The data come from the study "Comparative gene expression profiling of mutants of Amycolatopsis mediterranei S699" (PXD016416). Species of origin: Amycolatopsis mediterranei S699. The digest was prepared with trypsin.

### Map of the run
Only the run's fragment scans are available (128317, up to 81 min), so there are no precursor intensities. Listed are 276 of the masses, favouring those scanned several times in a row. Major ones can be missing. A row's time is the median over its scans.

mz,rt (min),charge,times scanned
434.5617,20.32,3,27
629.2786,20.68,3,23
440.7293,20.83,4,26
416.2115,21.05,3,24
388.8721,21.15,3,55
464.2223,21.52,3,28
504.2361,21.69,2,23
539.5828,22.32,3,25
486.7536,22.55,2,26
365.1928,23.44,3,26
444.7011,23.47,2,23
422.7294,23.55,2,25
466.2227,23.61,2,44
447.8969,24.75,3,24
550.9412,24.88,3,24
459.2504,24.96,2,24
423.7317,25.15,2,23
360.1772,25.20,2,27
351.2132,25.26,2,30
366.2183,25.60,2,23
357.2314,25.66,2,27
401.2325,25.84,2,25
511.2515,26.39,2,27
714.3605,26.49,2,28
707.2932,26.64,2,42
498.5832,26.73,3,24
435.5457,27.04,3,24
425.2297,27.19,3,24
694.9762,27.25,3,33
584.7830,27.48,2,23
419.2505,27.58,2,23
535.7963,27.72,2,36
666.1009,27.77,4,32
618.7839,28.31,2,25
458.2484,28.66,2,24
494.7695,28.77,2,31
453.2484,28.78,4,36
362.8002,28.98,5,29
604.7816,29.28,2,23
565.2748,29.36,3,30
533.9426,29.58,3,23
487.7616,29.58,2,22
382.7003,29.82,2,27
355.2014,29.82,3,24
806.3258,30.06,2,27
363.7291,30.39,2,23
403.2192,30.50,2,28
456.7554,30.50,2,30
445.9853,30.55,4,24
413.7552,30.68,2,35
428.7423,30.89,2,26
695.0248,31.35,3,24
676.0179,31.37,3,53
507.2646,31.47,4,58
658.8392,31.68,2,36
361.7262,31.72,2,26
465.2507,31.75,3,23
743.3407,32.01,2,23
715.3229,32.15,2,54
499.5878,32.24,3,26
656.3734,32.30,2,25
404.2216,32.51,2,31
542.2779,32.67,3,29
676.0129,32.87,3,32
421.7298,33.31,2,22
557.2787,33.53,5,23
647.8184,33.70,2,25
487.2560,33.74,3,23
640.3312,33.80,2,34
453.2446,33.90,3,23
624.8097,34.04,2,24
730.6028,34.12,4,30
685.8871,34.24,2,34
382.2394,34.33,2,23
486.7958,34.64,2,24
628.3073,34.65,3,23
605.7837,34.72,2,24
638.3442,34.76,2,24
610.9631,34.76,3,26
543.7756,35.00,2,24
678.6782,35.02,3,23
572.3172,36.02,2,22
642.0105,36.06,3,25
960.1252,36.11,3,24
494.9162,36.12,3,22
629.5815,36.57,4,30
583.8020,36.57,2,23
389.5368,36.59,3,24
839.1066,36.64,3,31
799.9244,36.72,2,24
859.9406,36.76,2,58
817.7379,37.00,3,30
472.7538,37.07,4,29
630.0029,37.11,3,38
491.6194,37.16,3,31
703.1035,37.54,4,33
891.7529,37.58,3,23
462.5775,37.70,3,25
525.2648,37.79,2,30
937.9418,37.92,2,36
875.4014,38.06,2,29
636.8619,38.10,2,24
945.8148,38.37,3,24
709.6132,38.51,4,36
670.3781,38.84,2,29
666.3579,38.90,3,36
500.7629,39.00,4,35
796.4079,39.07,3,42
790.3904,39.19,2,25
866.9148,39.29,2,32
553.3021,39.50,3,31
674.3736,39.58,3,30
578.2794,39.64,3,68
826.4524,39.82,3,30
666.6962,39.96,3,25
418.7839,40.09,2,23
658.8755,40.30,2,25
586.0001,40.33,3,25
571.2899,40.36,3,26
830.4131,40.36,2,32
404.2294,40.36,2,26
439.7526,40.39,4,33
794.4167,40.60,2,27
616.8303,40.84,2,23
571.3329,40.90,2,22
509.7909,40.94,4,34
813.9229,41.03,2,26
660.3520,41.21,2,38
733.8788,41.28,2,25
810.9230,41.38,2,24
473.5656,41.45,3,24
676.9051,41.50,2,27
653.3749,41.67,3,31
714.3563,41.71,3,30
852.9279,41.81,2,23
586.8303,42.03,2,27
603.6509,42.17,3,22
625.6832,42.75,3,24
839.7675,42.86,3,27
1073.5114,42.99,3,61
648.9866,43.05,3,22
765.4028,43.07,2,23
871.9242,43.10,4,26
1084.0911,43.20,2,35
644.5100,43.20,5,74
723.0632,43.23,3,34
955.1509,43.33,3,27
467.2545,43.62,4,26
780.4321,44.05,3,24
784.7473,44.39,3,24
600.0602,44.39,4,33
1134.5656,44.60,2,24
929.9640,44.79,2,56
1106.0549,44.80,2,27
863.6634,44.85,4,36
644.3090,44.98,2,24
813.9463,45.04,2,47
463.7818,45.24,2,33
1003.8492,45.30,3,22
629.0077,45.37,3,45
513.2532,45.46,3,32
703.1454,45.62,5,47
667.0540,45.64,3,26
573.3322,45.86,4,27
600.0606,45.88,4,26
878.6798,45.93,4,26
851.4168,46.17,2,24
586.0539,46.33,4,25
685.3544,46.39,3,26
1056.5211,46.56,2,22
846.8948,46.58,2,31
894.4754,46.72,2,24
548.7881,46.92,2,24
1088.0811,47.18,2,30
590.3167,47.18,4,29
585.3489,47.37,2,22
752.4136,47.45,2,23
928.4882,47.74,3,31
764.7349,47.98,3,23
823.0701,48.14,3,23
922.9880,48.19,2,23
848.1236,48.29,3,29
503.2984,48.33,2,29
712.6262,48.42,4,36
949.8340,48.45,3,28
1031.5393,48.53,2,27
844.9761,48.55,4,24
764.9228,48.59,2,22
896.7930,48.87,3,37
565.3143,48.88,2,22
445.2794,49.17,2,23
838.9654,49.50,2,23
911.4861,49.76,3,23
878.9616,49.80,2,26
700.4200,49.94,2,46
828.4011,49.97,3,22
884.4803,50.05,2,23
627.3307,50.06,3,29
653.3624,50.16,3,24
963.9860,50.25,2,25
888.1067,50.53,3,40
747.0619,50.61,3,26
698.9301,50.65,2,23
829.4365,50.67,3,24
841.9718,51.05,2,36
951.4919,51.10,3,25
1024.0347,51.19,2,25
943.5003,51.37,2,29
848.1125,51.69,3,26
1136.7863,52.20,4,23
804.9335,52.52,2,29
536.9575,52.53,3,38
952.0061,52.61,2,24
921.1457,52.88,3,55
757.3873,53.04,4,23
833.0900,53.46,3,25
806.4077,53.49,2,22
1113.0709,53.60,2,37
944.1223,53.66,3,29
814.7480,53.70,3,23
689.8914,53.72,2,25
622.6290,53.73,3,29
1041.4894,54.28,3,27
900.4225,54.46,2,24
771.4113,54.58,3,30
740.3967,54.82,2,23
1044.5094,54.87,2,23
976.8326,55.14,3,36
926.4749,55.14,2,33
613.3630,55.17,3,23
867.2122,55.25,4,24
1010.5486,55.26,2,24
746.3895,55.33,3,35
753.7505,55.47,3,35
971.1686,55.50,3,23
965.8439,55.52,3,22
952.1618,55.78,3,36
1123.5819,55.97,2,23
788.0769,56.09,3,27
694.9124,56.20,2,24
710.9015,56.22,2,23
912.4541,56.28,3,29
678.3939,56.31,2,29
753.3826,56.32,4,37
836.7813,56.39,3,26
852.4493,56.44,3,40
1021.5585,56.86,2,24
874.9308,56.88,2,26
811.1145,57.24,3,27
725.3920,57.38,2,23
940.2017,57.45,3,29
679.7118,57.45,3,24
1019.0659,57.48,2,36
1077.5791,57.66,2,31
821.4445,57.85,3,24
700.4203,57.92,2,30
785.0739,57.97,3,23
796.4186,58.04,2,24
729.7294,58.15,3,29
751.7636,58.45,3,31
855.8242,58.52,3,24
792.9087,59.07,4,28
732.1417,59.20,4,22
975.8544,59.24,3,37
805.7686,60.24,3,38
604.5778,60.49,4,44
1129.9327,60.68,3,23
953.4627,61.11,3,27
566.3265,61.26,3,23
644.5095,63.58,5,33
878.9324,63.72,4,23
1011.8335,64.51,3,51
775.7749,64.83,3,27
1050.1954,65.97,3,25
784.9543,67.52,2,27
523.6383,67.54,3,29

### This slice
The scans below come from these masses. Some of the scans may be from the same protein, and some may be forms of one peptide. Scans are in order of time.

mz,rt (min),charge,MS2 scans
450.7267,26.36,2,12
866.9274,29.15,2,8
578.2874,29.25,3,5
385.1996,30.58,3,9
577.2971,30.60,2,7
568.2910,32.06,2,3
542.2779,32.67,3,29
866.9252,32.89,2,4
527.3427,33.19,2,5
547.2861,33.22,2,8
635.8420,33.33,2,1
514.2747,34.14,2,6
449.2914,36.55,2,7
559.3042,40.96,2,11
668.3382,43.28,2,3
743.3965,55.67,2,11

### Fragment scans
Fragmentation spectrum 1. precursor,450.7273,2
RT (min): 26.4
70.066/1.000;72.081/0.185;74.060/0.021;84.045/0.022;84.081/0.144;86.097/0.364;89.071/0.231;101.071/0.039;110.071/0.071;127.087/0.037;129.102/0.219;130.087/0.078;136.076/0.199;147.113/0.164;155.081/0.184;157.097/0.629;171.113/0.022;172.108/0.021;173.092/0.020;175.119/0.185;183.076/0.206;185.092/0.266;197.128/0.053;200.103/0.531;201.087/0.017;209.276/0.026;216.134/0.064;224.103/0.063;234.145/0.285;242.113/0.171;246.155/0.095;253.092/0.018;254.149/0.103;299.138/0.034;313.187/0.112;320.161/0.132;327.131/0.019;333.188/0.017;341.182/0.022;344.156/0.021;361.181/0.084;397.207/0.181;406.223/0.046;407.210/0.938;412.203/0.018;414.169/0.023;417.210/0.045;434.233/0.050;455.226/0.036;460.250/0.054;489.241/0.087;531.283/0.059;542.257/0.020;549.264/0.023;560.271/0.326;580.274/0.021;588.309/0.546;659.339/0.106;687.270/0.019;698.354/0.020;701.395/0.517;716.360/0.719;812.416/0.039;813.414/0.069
Fragment ions: y1 +K 147.113, y2 +S 234.145, y3 +Y 397.207, y4 +Y 560.271, y5 +V 659.339, y6 +G 716.360, y7 +P 813.414, y7(2+) 407.210, b2 +SP 185.092, b3 +G 242.113, b4 +V 341.182, y1-H2O 129.102, y1-NH3 130.087, y2-H2O 216.134, y4-H2O 542.257, y6-H2O 698.354, b3-H2O 224.103, a2 157.097, int PG-CO 127.087, int PG 155.081, int PGV 254.149, int YY-CO 299.138, int GVY 320.161, int YY 327.131, int YYS 414.169, int PGVY 417.210, int PGVYY 580.274, imm. P 70.066, imm. V 72.081, imm. K-NH3 84.081, imm. Y 136.076
Peptide: SPGVYYSK (confident, 99%)
Likely interfering peptide: AQIGAVADR/2 at m/z 450.75, with y1 175.119, b2 200.103, b3 313.187, y3 361.181, y4 460.250, y6 588.309, y7 701.395

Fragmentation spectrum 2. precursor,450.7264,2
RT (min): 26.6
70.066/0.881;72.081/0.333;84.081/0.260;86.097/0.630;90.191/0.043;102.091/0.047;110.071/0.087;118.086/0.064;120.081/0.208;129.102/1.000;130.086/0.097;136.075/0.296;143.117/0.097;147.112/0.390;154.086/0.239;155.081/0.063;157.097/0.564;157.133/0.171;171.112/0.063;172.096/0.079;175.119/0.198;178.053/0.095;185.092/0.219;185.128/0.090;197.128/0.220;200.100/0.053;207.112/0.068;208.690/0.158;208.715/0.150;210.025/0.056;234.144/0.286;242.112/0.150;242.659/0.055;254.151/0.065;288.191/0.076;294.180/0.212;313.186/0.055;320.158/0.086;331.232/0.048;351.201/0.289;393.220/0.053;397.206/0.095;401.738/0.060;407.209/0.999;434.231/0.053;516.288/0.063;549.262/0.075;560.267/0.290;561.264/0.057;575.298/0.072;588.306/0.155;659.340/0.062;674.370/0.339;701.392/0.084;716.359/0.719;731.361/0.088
The same precursor as scan 1 and at about the same time. The peaks in common include that scan's b3, y1, y2, y3, y4, y5, y6 and y7(2+).
Fragment ions: y1 +K 147.112, y2 +S 234.144, y3 +Y 397.206, y4 +Y 560.267, y5 +V 659.340, y6 +G 716.359, y7(2+) +P 407.209, b2 +SP 185.092, b3 +G 242.112, y1-H2O 129.102, y1-NH3 130.086, a2 157.097, int PG 155.081, int PGV 254.151, int GVY 320.158, imm. P 70.066, imm. V 72.081, imm. K-NH3 84.081, imm. Y 136.075
Peptide: SPGVYYSK (confident, 99%)

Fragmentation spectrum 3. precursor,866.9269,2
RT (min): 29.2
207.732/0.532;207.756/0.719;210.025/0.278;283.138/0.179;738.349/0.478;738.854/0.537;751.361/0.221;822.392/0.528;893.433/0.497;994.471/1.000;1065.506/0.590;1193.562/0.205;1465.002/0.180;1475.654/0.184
Fragment ions: y7 751.361, y8 +A 822.392, y9 +A 893.433, y10 +T 994.471, y11 +A 1065.506, y12 +Q 1193.562, y15(2+) +PAN 738.349, int PAN 283.138, y15(2+)+i 738.854
Peptide: AVSPANQATAATTSAESR (fairly confident, 90%)

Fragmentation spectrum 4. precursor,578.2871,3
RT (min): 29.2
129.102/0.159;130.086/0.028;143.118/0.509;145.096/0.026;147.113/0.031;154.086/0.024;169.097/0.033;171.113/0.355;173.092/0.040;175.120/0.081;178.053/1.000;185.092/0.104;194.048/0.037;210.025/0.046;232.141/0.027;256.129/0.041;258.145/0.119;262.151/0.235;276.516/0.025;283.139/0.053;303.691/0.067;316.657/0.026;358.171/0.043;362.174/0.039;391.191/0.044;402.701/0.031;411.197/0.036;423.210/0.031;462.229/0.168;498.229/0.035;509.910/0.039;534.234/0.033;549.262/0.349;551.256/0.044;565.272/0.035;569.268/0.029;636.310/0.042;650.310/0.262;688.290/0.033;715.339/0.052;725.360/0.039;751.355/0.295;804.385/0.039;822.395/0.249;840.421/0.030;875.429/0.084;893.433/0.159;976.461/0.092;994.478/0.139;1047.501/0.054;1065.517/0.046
The same neutral mass as scan 3, at another charge and at about the same time. The peaks in common include that scan's y7, y8, y9, y10 and y11.
Fragment ions: y1 +R 175.120, y2 +S 262.151, y3 +E 391.191, y4 +A 462.229, y5 +S 549.262, y6 +T 650.310, y7 +T 751.355, y8 +A 822.395, y9 +A 893.433, y10 +T 994.478, y11 +A 1065.517, b2 +AV 171.113, b3 +S 258.145, b9 840.421, y6-H2O(2+) 316.657, y8-H2O 804.385, y9-H2O 875.429, y10-H2O 976.461, y11-H2O 1047.501, a2 143.118, int AT-CO 145.096, int PA 169.097, int AT 173.092, int SP 185.092, int SPA 256.129, int PAN 283.139, int PANQ 411.197
Peptide: AVSPANQATAATTSAESR (confident, 99%)

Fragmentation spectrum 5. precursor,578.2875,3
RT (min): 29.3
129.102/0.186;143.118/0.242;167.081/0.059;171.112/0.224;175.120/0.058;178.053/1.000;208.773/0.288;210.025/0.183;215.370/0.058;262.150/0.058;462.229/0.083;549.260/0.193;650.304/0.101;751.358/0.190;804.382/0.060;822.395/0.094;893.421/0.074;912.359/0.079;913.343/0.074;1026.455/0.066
Same precursor as scan 4 and at about the same time. The peaks in common include that scan's y1, y2, y4, y5, y6, y7, y8 and y9.
Fragment ions: y1 +R 175.120, y2 +S 262.150, y4 +AE 462.229, y5 +S 549.260, y6 +T 650.304, y7 +T 751.358, y8 +A 822.395, y9 +A 893.421, b2 +AV 171.112, y8-H2O 804.382, a2 143.118
Peptide: AVSPANQATAATTSAESR (confident, 99%)

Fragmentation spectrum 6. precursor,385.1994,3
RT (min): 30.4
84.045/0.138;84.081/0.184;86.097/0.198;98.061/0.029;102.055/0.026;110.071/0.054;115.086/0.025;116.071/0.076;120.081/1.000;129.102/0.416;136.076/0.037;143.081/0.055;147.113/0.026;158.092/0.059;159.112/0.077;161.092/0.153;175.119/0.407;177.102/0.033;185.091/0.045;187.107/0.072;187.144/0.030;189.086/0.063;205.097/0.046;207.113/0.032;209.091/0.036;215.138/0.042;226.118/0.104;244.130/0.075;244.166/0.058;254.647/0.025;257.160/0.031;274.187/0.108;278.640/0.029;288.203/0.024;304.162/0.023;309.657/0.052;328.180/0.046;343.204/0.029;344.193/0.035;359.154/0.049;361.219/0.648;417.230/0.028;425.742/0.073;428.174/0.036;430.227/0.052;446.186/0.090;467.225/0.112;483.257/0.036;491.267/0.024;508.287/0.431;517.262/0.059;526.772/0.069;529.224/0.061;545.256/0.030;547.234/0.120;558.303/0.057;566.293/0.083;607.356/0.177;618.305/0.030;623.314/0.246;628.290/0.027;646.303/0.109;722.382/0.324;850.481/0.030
Fragment ions: y1 +R 175.119, y2 +V 274.187, y3 +S 361.219, y4 +F 508.287, y4(2+) 254.647, y5 +V 607.356, y6 +D 722.382, y7 +K 850.481, y7(2+) 425.742, y8(2+) +D 483.257, y9(2+) +S 526.772, b2 +TS 189.086, b5 +DKD 547.234, b6 +V 646.303, y1-NH3 158.092, y2-NH3 257.160, y3-H2O 343.204, y3-NH3 344.193, y7-NH3(2+) 417.230, b5-H2O 529.224, b6-H2O 628.290, a2 161.092, a6 618.305, int SV-CO 159.112, int SV 187.107, int DK 244.130, int DKD 359.154, int SDKD 446.186, imm. K-NH3 84.081, imm. F 120.081
Peptide: TSDKDVFSVR (confident, 99%)

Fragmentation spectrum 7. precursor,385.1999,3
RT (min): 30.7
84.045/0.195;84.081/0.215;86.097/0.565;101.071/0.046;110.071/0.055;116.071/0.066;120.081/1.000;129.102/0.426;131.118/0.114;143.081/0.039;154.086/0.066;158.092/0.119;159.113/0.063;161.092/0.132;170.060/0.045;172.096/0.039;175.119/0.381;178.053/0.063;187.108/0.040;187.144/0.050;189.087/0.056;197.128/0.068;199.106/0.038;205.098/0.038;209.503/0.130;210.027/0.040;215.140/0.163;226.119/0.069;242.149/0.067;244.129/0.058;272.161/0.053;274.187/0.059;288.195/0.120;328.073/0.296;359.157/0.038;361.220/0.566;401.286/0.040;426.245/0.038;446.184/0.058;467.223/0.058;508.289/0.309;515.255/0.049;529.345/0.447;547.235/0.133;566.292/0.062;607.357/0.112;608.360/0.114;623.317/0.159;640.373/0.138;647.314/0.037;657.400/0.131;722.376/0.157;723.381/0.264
Same precursor as scan 6 and at about the same time. Recurring here: scan 6's b2, b5, y1, y2, y3, y4, y5 and y6.
Fragment ions: y1 +R 175.119, y2 +V 274.187, y3 +S 361.220, y4 +F 508.289, y5 +V 607.357, y6 +D 722.376, b2 +TS 189.087, b5 +DKD 547.235, y1-NH3 158.092, a2 161.092, int DKD 359.157, imm. K-NH3 84.081, imm. F 120.081
Peptide: TSDKDVFSVR (confident, 99%)

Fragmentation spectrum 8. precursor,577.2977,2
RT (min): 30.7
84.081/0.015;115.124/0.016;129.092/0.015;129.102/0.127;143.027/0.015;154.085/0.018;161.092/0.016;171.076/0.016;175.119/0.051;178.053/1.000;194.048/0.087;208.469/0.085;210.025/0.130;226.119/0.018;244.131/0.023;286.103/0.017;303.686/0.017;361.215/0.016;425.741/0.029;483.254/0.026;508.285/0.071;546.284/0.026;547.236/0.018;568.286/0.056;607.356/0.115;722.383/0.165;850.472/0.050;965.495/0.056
The same neutral mass as scan 7, in a different charge state and at about the same time. Recurring here: that scan's b5, y1, y3, y4, y5 and y6.
Fragment ions: y1 +R 175.119, y3 +SV 361.215, y4 +F 508.285, y5 +V 607.356, y6 +D 722.383, y7 +K 850.472, y7(2+) 425.741, y8 +D 965.495, y8(2+) 483.254, b5 547.236, b2-H2O 171.076, b3-H2O 286.103, a2 161.092, precursor-H2O(2+) 568.286, imm. K-NH3 84.081
Peptide: TSDKDVFSVR (confident, 99%)

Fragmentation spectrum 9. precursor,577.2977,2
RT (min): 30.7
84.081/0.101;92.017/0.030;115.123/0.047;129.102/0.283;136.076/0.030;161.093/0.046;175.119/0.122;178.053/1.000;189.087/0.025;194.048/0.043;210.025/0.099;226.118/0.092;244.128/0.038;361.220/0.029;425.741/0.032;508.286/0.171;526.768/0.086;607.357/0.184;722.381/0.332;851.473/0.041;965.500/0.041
Same precursor as scan 8 and at about the same time. Recurring here: scan 8's y1, y3, y4, y5, y6, y7(2+) and y8.
Fragment ions: y1 +R 175.119, y3 +SV 361.220, y4 +F 508.286, y5 +V 607.357, y6 +D 722.381, y7(2+) +K 425.741, y8 +D 965.500, y9(2+) +S 526.768, b2 +TS 189.087, a2 161.093, imm. K-NH3 84.081
Peptide: TSDKDVFSVR (confident, 99%)

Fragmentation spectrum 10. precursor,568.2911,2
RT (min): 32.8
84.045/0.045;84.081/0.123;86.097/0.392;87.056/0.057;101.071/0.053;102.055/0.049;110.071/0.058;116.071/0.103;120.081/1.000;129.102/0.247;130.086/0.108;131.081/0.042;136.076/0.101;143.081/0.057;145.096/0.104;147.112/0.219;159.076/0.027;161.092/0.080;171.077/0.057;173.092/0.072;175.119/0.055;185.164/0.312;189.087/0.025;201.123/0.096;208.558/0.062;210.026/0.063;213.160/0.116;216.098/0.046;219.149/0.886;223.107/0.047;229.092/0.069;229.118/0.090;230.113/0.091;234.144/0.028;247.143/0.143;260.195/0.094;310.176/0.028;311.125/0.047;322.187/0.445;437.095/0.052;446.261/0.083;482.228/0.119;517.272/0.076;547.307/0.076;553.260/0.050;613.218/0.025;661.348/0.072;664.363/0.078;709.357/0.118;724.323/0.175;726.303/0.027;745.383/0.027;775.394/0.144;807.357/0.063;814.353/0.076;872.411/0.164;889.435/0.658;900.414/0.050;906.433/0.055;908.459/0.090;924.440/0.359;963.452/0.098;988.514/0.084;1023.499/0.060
Fragment ions: y1 +K 147.112, y2 +I 260.195, y4 +GE 446.261, y5 +T 547.307, y6 +N 661.348, y7 +N 775.394, y8 +N 889.435, b2 +FV 247.143, y1-H2O 129.102, y1-NH3 130.086, y8-NH3 872.411, a2 219.149, int TG-CO 131.081, int TG 159.076, int NT 216.098, int NN 229.092, imm. E-H2O 84.045, imm. K-NH3 84.081, imm. L/I 86.097, imm. N 87.056, imm. E 102.055, imm. F 120.081
Peptide: FVNNNTGEIK (confident, 99%)

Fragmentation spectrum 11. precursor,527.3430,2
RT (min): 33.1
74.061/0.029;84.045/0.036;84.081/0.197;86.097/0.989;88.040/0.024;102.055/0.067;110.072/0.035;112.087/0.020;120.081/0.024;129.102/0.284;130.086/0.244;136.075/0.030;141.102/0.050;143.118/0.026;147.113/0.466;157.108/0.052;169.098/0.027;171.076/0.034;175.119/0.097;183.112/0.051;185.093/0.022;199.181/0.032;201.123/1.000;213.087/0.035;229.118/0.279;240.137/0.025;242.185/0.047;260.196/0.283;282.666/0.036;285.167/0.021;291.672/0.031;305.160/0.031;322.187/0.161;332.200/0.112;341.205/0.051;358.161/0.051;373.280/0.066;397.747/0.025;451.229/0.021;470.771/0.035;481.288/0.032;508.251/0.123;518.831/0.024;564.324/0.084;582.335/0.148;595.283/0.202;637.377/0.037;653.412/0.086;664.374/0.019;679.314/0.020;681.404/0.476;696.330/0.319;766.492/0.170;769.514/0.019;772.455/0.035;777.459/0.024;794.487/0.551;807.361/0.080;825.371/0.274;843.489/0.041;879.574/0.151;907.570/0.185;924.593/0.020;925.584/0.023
Fragment ions: y1 +K 147.113, y2 +L 260.196, y3 +L 373.280, y7 769.514, b2 +RQ 285.167, b4 +PV 481.288, b5 +T 582.335, b5(2+) 291.672, b6 +V 681.404, b6(2+) 341.205, b7 +L 794.487, b7(2+) 397.747, b8 +L 907.570, y1-H2O 129.102, y1-NH3 130.086, y2-H2O 242.185, b5-H2O 564.324, b5-H2O(2+) 282.666, b6-NH3 664.374, b6-H2O(2+) 332.200, b7-NH3 777.459, a6 653.412, a7 766.492, a8 879.574, precursor-NH3(2+) 518.831, int VT-H2O 183.112, int VT 201.123, imm. T 74.061, imm. Q-NH3 84.045, imm. K-NH3 84.081, imm. L/I 86.097, imm. R-NH3 112.087
Peptide: RQPVTVLLK (confident, 99%)
Likely interfering peptide: DLETSGEFR/2 at m/z 527.25, with y1 175.119, b2 229.118, y2 322.187, b3 358.161, y3 451.229, y4 508.251, y5 595.283, y6 696.330, y7 825.371

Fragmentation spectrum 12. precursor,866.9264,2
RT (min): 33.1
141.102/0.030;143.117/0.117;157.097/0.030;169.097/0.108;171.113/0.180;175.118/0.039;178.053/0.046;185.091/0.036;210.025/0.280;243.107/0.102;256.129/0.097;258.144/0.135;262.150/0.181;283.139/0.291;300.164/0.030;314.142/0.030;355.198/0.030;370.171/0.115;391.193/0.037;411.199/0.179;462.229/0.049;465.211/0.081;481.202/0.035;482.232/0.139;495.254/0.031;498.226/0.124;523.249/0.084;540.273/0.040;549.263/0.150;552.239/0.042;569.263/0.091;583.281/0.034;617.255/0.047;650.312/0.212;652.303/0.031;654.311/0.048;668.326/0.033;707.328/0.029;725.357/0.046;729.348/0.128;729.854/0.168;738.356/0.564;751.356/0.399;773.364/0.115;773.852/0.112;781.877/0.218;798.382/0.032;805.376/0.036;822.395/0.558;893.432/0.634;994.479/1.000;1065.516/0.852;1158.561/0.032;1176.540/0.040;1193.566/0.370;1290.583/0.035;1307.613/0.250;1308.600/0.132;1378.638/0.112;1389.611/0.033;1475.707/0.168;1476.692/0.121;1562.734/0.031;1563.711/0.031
The same precursor as scan 3, but 4 min later. The peaks in common include that scan's y7, y8, y9, y10, y11, y12 and y15(2+).
Fragment ions: y1 +R 175.118, y2 +S 262.150, y3 +E 391.193, y4 +A 462.229, y5 +S 549.263, y6 +T 650.312, y7 +T 751.356, y8 +A 822.395, y9 +A 893.432, y10 +T 994.479, y11 +A 1065.516, y12 +Q 1193.566, y13 +N 1307.613, y13(2+) 654.311, y14 +A 1378.638, y15 +P 1475.707, y15(2+) 738.356, y16 +S 1562.734, y16(2+) 781.877, b2 +AV 171.113, b3 +S 258.144, b4 +P 355.198, b6 +AN 540.273, b7 +Q 668.326, y8-NH3 805.376, y12-NH3 1176.540, y13-NH3 1290.583, y15-H2O(2+) 729.348, y16-NH3(2+) 773.364, b6-NH3 523.249, a2 143.117, int PA-CO 141.102, int SP-CO 157.097, int PA 169.097, int SP 185.091, int NQ 243.107, int SPA 256.129, int PAN 283.139, int ANQ 314.142, int SPAN 370.171, int PANQ 411.199, int PANQA 482.232, int PANQAT 583.281, y15-H2O(2+)+i 729.854
Peptide: AVSPANQATAATTSAESR (confident, 99%)

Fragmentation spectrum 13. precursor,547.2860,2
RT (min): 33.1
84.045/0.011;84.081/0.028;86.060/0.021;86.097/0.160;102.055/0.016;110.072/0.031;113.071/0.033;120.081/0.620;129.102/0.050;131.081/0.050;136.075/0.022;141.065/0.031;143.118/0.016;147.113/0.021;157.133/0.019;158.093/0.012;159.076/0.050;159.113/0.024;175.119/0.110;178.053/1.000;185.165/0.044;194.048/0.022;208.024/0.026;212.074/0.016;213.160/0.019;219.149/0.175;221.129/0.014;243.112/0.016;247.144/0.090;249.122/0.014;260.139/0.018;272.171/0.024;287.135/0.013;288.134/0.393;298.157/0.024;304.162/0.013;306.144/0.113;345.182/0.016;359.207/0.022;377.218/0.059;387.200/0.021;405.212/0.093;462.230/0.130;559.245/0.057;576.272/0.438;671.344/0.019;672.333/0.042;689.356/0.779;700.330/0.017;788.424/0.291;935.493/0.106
Fragment ions: y1 +R 175.119, y2 +E 304.162, y4 +GT 462.230, y5 +N 576.272, y6(2+) +I 345.182, y7 +V 788.424, y8 +F 935.493, b2 +GT 159.076, b3 +F 306.144, b4 +V 405.212, b7 +ING 689.356, y1-NH3 158.093, y2-NH3 287.135, y5-NH3 559.245, b2-H2O 141.065, b3-H2O 288.134, b4-H2O 387.200, b7-H2O 671.344, b7-NH3 672.333, a2 131.081, a4 377.218, int VI-CO 185.165, int VI 213.160, int FV-CO 219.149, int TF-CO 221.129, int FV 247.144, int TF 249.122, imm. E-H2O 84.045, imm. L/I 86.097, imm. E 102.055, imm. F 120.081
Peptide: GTFVINGTER (confident, 99%)

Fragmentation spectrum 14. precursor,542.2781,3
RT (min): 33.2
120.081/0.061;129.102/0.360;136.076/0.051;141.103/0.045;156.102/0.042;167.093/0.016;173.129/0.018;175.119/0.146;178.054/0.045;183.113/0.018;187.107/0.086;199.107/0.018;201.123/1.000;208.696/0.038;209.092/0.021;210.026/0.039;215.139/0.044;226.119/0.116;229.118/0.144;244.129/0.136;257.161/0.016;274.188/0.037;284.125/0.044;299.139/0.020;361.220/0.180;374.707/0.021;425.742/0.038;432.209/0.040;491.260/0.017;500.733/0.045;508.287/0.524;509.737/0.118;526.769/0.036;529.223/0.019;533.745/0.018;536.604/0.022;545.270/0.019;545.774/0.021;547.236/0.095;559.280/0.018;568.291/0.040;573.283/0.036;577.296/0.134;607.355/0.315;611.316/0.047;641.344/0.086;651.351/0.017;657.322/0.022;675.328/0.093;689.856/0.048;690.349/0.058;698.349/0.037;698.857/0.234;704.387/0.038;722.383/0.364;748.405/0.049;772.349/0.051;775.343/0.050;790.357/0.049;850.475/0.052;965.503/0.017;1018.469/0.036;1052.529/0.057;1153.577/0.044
Compared with scan 8, this peptide measures about 471.23 Da heavier. Shared peaks include that scan's y1, y3, y4, y5, y6, y7, y7(2+) and y8. Moved by the same mass: that scan's b5 to 1018.469 (b9 here).
Fragment ions: y1 +R 175.119, y2 +V 274.188, y3 +S 361.220, y4 +F 508.287, y5 +V 607.355, y6 +D 722.383, y7 +K 850.475, y7(2+) 425.742, y8 +D 965.503, y9 +S 1052.529, y9(2+) 526.769, y10 +T 1153.577, y10(2+) 577.296, y11(2+) +K 641.344, y12(2+) +D 698.857, b2 +DI 229.118, b5 +DKT 573.283, b7 +SD 775.343, b9 +KD 1018.469, b9(2+) 509.737, y2-NH3 257.161, y4-NH3 491.260, y10-H2O(2+) 568.291, y12-H2O(2+) 689.856, y12-NH3(2+) 690.349, b9-H2O(2+) 500.733, a2 201.123, precursor-NH3(3+) 536.604, int SV 187.107, int DK 244.129, int DKTS 432.209, imm. F 120.081
Peptide: DIDKTSDKDVFSVR (confident, 99%)

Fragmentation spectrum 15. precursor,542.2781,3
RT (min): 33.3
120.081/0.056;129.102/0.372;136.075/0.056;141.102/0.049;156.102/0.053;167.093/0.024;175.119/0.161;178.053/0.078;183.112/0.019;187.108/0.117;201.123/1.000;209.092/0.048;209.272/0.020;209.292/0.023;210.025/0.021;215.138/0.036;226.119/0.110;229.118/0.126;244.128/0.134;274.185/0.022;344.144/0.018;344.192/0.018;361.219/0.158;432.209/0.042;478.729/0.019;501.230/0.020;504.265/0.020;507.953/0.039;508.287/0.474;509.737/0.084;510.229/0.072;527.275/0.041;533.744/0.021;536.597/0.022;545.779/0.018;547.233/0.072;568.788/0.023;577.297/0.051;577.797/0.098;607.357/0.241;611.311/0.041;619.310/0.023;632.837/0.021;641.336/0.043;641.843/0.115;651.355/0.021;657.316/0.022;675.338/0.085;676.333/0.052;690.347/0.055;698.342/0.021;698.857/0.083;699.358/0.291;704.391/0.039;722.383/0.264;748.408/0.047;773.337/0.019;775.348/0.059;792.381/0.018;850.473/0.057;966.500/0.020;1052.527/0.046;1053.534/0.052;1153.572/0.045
The same precursor as scan 14 and at about the same time. The peaks in common include scan 14's y5, y6, y7, y9, y10, y10(2+), y11(2+) and y12(2+).
Fragment ions: y1 +R 175.119, y2 +V 274.185, y3 +S 361.219, y4 +F 508.287, y5 +V 607.357, y6 +D 722.383, y7 +K 850.473, y9 +SD 1052.527, y10 +T 1153.572, y10(2+) 577.297, y11(2+) +K 641.336, y12(2+) +D 698.857, b2 +DI 229.118, b3 +D 344.144, b7 775.348, b9(2+) +KD 509.737, y3-NH3 344.192, y10-NH3(2+) 568.788, y11-NH3(2+) 632.837, y12-NH3(2+) 690.347, b9-NH3(2+) 501.230, a2 201.123, precursor-NH3(3+) 536.597, int SV 187.108, int DK 244.128, int DKTS 432.209, imm. F 120.081, y9+i 1053.534
Peptide: DIDKTSDKDVFSVR (confident, 99%)

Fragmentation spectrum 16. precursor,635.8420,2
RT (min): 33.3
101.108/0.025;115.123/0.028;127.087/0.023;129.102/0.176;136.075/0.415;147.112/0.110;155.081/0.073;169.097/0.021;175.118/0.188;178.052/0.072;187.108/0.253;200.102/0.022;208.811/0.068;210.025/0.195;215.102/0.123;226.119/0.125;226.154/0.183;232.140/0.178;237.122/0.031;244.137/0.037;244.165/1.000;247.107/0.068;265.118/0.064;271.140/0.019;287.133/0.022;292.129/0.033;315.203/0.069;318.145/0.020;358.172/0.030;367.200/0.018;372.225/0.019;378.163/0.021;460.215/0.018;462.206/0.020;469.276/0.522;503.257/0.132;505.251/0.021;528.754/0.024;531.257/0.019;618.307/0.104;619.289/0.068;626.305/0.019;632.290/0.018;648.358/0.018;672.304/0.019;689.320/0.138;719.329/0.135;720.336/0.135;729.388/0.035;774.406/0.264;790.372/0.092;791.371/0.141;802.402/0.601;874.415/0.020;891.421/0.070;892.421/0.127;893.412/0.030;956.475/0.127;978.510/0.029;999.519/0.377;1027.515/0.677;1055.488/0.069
Fragment ions: y1 +K 147.112, y2 +P 244.165, y3 +A 315.203, y4 +G 372.225, y5 +P 469.276, b2 +SR 244.137, b4 +SE 460.215, b5 +A 531.257, b6 +T 632.290, b7 +G 689.320, b8 +I 802.402, b10 +PG 956.475, b11 +A 1027.515, y1-H2O 129.102, y2-H2O 226.154, b11-H2O(2+) 505.251, a5 503.257, a8 774.406, a11 999.519, int PG-CO 127.087, int PG 155.081, int AP 169.097, int PGA 226.119, imm. K 101.108
Peptide: SRSEATGIPGAPK (confident, 99%)

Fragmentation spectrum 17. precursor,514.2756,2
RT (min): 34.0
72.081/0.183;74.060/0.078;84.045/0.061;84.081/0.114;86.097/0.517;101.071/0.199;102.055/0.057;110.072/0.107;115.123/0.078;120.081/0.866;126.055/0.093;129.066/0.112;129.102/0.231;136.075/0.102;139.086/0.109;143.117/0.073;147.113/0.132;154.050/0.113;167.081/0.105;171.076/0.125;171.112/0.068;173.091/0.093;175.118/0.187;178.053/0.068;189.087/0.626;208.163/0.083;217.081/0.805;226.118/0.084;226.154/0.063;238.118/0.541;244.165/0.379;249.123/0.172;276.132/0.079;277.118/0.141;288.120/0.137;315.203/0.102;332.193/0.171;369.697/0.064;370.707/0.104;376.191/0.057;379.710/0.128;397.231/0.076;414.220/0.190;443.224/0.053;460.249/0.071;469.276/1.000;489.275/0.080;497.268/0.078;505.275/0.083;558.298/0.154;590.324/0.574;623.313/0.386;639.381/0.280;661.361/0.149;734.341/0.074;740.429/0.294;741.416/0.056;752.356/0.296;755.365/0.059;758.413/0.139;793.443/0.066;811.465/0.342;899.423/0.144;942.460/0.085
Relative to scan 16, this peptide measures about 243.13 Da lighter. The peaks in common include scan 16's y1, y2, y3 and y5. Moved by the same mass: that scan's b4 to 217.081 (b2 here), b5 to 288.120 (b3 here).
Fragment ions: y1 +K 147.113, y2 +P 244.165, y3 +A 315.203, y5 +PG 469.276, y7 +GI 639.381, y8 +T 740.429, y9 +A 811.465, b2 +SE 217.081, b3 +A 288.120, y1-H2O 129.102, y2-H2O 226.154, y9-H2O(2+) 397.231, a2 189.087, int PGA 226.118, imm. T 74.060, imm. E-H2O 84.045, imm. K-NH3 84.081, imm. L/I 86.097, imm. E 102.055
Peptide: SEATGIPGAPK (confident, 99%)
Likely interfering peptide: GAFEYQGQK/2 at m/z 514.25, with b2 129.066, b3 276.132, y3 332.193, y4 460.249, y5 623.313, y6 752.356, y7 899.423

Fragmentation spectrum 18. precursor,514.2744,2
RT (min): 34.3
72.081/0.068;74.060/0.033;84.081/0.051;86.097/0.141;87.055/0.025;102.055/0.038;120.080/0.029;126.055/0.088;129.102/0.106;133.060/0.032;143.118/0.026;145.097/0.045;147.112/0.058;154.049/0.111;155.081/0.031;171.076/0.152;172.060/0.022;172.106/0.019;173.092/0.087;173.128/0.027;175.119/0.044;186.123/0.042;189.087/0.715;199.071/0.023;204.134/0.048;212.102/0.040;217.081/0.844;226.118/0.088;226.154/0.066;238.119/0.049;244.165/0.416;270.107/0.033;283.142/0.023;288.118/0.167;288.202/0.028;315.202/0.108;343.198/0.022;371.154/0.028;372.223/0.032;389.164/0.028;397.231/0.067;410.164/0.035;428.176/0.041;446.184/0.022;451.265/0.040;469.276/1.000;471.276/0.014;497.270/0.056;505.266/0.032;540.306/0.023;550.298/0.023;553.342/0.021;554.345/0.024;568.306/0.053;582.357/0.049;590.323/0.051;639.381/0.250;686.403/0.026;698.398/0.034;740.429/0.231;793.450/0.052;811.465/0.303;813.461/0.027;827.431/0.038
The same precursor as scan 17 and at about the same time. The peaks in common include scan 17's b3, y1, y2, y3, y5, y7, y8 and y9.
Fragment ions: y1 +K 147.112, y2 +P 244.165, y3 +A 315.202, y4 +G 372.223, y5 +P 469.276, y6 +I 582.357, y7 +G 639.381, y8 +T 740.429, y9 +A 811.465, b2 +SE 217.081, b3 +A 288.118, b4 +T 389.164, b5 +G 446.184, y1-H2O 129.102, y2-H2O 226.154, y9-H2O 793.450, y9-H2O(2+) 397.231, b2-H2O 199.071, b3-H2O 270.107, b4-H2O 371.154, b5-H2O 428.176, a2 189.087, precursor-H2O(2+) 505.266, int AT-CO 145.097, int PG 155.081, int AT 173.092, int PGA 226.118, int ATGI 343.198, imm. T 74.060, imm. K-NH3 84.081, imm. L/I 86.097, imm. E 102.055
Peptide: SEATGIPGAPK (confident, 99%)

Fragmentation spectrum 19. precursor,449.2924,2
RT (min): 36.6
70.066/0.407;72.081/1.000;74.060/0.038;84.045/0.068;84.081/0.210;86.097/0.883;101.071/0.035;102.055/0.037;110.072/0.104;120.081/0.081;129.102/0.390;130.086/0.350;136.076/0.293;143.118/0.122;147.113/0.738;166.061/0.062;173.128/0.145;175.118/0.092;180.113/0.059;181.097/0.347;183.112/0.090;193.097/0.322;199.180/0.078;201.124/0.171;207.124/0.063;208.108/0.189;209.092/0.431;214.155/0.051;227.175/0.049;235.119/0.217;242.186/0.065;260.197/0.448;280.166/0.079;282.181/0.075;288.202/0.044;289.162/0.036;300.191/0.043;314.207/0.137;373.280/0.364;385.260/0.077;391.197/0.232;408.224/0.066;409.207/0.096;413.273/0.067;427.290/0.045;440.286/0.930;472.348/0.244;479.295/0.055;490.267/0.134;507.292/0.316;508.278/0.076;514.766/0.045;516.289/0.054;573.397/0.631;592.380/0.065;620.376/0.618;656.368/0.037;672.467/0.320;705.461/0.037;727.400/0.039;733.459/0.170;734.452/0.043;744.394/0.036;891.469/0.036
Compared with scan 11, the neutral mass is about 156.10 Da lighter. Shared peaks include scan 11's y1, y2 and y3.
Fragment ions: y1 +K 147.113, y2 +L 260.197, y3 +L 373.280, y4 +V 472.348, y5 +T 573.397, y6 +V 672.467, y7(2+) +P 385.260, y1-H2O 129.102, y1-NH3 130.086, y2-H2O 242.186, b2-H2O 208.108, b2-NH3 209.092, b4-H2O 408.224, b4-NH3 409.207, b5-H2O 507.292, b5-NH3 508.278, b6-H2O 620.376, b7-H2O 733.459, a1 101.071, precursor-H2O(2+) 440.286, int VT-CO 173.128, int VT-H2O 183.112, int LL-CO 199.180, int VT 201.124, int LL 227.175, int VTV-H2O 282.181, int VTV 300.191, int TVL 314.207, int VTVL 413.273, int TVLL 427.290, imm. P 70.066, imm. V 72.081, imm. T 74.060, imm. Q-NH3 84.045, imm. K-NH3 84.081, imm. L/I 86.097
Peptide: QPVTVLLK (confident, 99%)

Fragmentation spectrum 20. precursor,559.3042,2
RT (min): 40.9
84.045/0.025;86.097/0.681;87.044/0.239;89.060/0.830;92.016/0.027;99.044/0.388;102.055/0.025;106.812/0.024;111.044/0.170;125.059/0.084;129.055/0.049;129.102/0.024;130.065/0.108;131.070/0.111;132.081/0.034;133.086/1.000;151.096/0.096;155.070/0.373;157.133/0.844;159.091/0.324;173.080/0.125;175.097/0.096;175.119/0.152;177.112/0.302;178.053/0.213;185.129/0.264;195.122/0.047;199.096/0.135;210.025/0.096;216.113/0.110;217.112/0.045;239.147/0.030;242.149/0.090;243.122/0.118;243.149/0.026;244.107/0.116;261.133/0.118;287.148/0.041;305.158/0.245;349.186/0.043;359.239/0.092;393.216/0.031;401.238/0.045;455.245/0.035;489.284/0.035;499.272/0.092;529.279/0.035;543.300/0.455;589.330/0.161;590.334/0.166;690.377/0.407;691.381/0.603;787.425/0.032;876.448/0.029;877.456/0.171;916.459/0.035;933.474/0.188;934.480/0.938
Fragment ions: y1 +R 175.119, y3 +AI 359.239, y5 +TE 589.330, y6 +T 690.377, y7 +W 876.448, y8 +G 933.474, b2 +AL 185.129, b3 +G 242.149, b5 +WT 529.279, y8-NH3 916.459, a2 157.133, imm. E-H2O 84.045, imm. L/I 86.097, imm. E 102.055, imm. W 159.091
Peptide: ALGWTTEAIR (confident, 99%)

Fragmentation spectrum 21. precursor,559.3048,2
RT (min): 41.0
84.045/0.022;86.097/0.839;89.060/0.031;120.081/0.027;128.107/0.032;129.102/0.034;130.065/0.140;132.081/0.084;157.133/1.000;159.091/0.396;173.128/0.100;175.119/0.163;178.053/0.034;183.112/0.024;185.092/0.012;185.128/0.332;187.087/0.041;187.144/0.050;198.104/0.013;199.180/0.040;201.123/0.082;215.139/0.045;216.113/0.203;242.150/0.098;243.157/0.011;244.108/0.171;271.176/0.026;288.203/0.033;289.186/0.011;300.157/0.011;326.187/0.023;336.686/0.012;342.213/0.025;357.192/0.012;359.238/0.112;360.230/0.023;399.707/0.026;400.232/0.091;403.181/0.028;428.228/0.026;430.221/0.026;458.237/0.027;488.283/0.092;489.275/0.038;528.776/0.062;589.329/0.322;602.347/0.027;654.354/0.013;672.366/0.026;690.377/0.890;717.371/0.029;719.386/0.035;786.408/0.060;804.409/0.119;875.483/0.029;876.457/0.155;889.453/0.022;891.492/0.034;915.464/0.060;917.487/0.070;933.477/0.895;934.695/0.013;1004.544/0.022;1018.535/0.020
The same precursor as scan 20 and at about the same time. The peaks in common include that scan's b2, b3, y1, y3, y5, y6, y7 and y8.
Fragment ions: y1 +R 175.119, y2 +I 288.203, y3 +A 359.238, y4 +E 488.283, y5 +T 589.329, y6 +T 690.377, y7 +W 876.457, y8 +G 933.477, b2 +AL 185.128, b3 +G 242.150, b4 +W 428.228, y2-NH3 271.176, y3-NH3 342.213, y6-H2O 672.366, y6-H2O(2+) 336.686, y7-NH3(2+) 430.221, y8-H2O 915.464, y8-H2O(2+) 458.237, a2 157.133, a4 400.232, int GW-CO 216.113, int GW 244.108, int LGW 357.192, int TTEA 403.181, imm. E-H2O 84.045, imm. L/I 86.097, imm. W 159.091
Peptide: ALGWTTEAIR (confident, 99%)

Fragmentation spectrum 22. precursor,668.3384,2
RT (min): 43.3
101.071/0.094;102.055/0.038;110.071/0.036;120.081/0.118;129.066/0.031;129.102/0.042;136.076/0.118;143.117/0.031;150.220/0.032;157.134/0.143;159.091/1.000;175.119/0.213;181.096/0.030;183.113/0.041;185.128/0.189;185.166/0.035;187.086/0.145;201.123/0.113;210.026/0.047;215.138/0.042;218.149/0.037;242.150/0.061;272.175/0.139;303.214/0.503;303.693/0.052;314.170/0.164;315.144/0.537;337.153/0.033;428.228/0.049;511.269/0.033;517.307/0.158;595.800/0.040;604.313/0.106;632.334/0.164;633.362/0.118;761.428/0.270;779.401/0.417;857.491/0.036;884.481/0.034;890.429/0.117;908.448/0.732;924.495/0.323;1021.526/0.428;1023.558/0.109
Fragment ions: y1 +R 175.119, y2 +K 303.214, y4 +VD 517.307, y5 +D 632.334, y6 +F 779.401, y7 +E 908.448, y8 +L 1021.526, y8(2+) 511.269, y9(2+) +W 604.313, b2 +GA 129.066, b3 +W 315.144, b4 +L 428.228, y7-H2O 890.429, y9-NH3(2+) 595.800, a2 101.071, imm. E 102.055, imm. F 120.081, imm. W 159.091
Peptide: GAWLEFDVDKR (confident, 99%)
Likely interfering peptide: ALEVYGAPVYVR/2 at m/z 668.87, with b2 185.128, b3 314.170, y7 761.428, y8 924.495, y9 1023.558

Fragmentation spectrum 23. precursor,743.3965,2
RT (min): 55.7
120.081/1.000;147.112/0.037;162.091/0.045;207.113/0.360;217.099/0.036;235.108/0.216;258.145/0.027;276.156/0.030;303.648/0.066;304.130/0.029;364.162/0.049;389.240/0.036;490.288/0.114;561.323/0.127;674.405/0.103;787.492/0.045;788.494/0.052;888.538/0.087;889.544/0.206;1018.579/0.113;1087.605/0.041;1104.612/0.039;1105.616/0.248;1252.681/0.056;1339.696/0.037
Fragment ions: y1 +K 147.112, y2 +E 276.156, y3 +L 389.240, y4 +T 490.288, y5 +A 561.323, y6 +L 674.405, y7 +L 787.492, y8 +T 888.538, y10 +SE 1104.612, b2 +FS 235.108, y2-H2O 258.145, b2-H2O 217.099, b3-H2O 364.162, a2 207.113, imm. F 120.081
Peptide: FSFSETLLATLEK (confident, 99%)

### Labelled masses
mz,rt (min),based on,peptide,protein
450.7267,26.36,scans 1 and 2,SPGVYYSK,rpoB
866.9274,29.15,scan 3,AVSPANQATAATTSAESR,rpoB
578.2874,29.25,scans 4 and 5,AVSPANQATAATTSAESR,rpoB
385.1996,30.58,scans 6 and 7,TSDKDVFSVR,rpoB
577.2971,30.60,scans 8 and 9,TSDKDVFSVR,rpoB
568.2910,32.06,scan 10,FVNNNTGEIK,rpoB
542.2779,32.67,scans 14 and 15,DIDKTSDKDVFSVR,rpoB
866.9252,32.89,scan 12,AVSPANQATAATTSAESR,rpoB
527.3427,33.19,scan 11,RQPVTVLLK,rpoB
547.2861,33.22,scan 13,GTFVINGTER,rpoB
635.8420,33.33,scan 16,SRSEATGIPGAPK,rpoB
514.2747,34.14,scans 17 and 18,SEATGIPGAPK,rpoB
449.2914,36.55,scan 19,QPVTVLLK,rpoB
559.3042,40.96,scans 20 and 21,ALGWTTEAIR,rpoB
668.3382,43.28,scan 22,GAWLEFDVDKR,rpoB
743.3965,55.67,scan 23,FSFSETLLATLEK,rpoB

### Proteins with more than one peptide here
- Scans 1, 2, 3, 4, 5, 6, 7, 8, 9, 10, 11, 12, 13, 14, 15, 16, 17, 18, 19, 20, 21, 22 and 23: 13 peptides of DNA-directed RNA polymerase subunit beta (rpoB, Q9L637). These scans cover residues 2-30, 132-141, 157-166, 175-196, 202-212, 224-242 and 245-257 of its 1167 residues.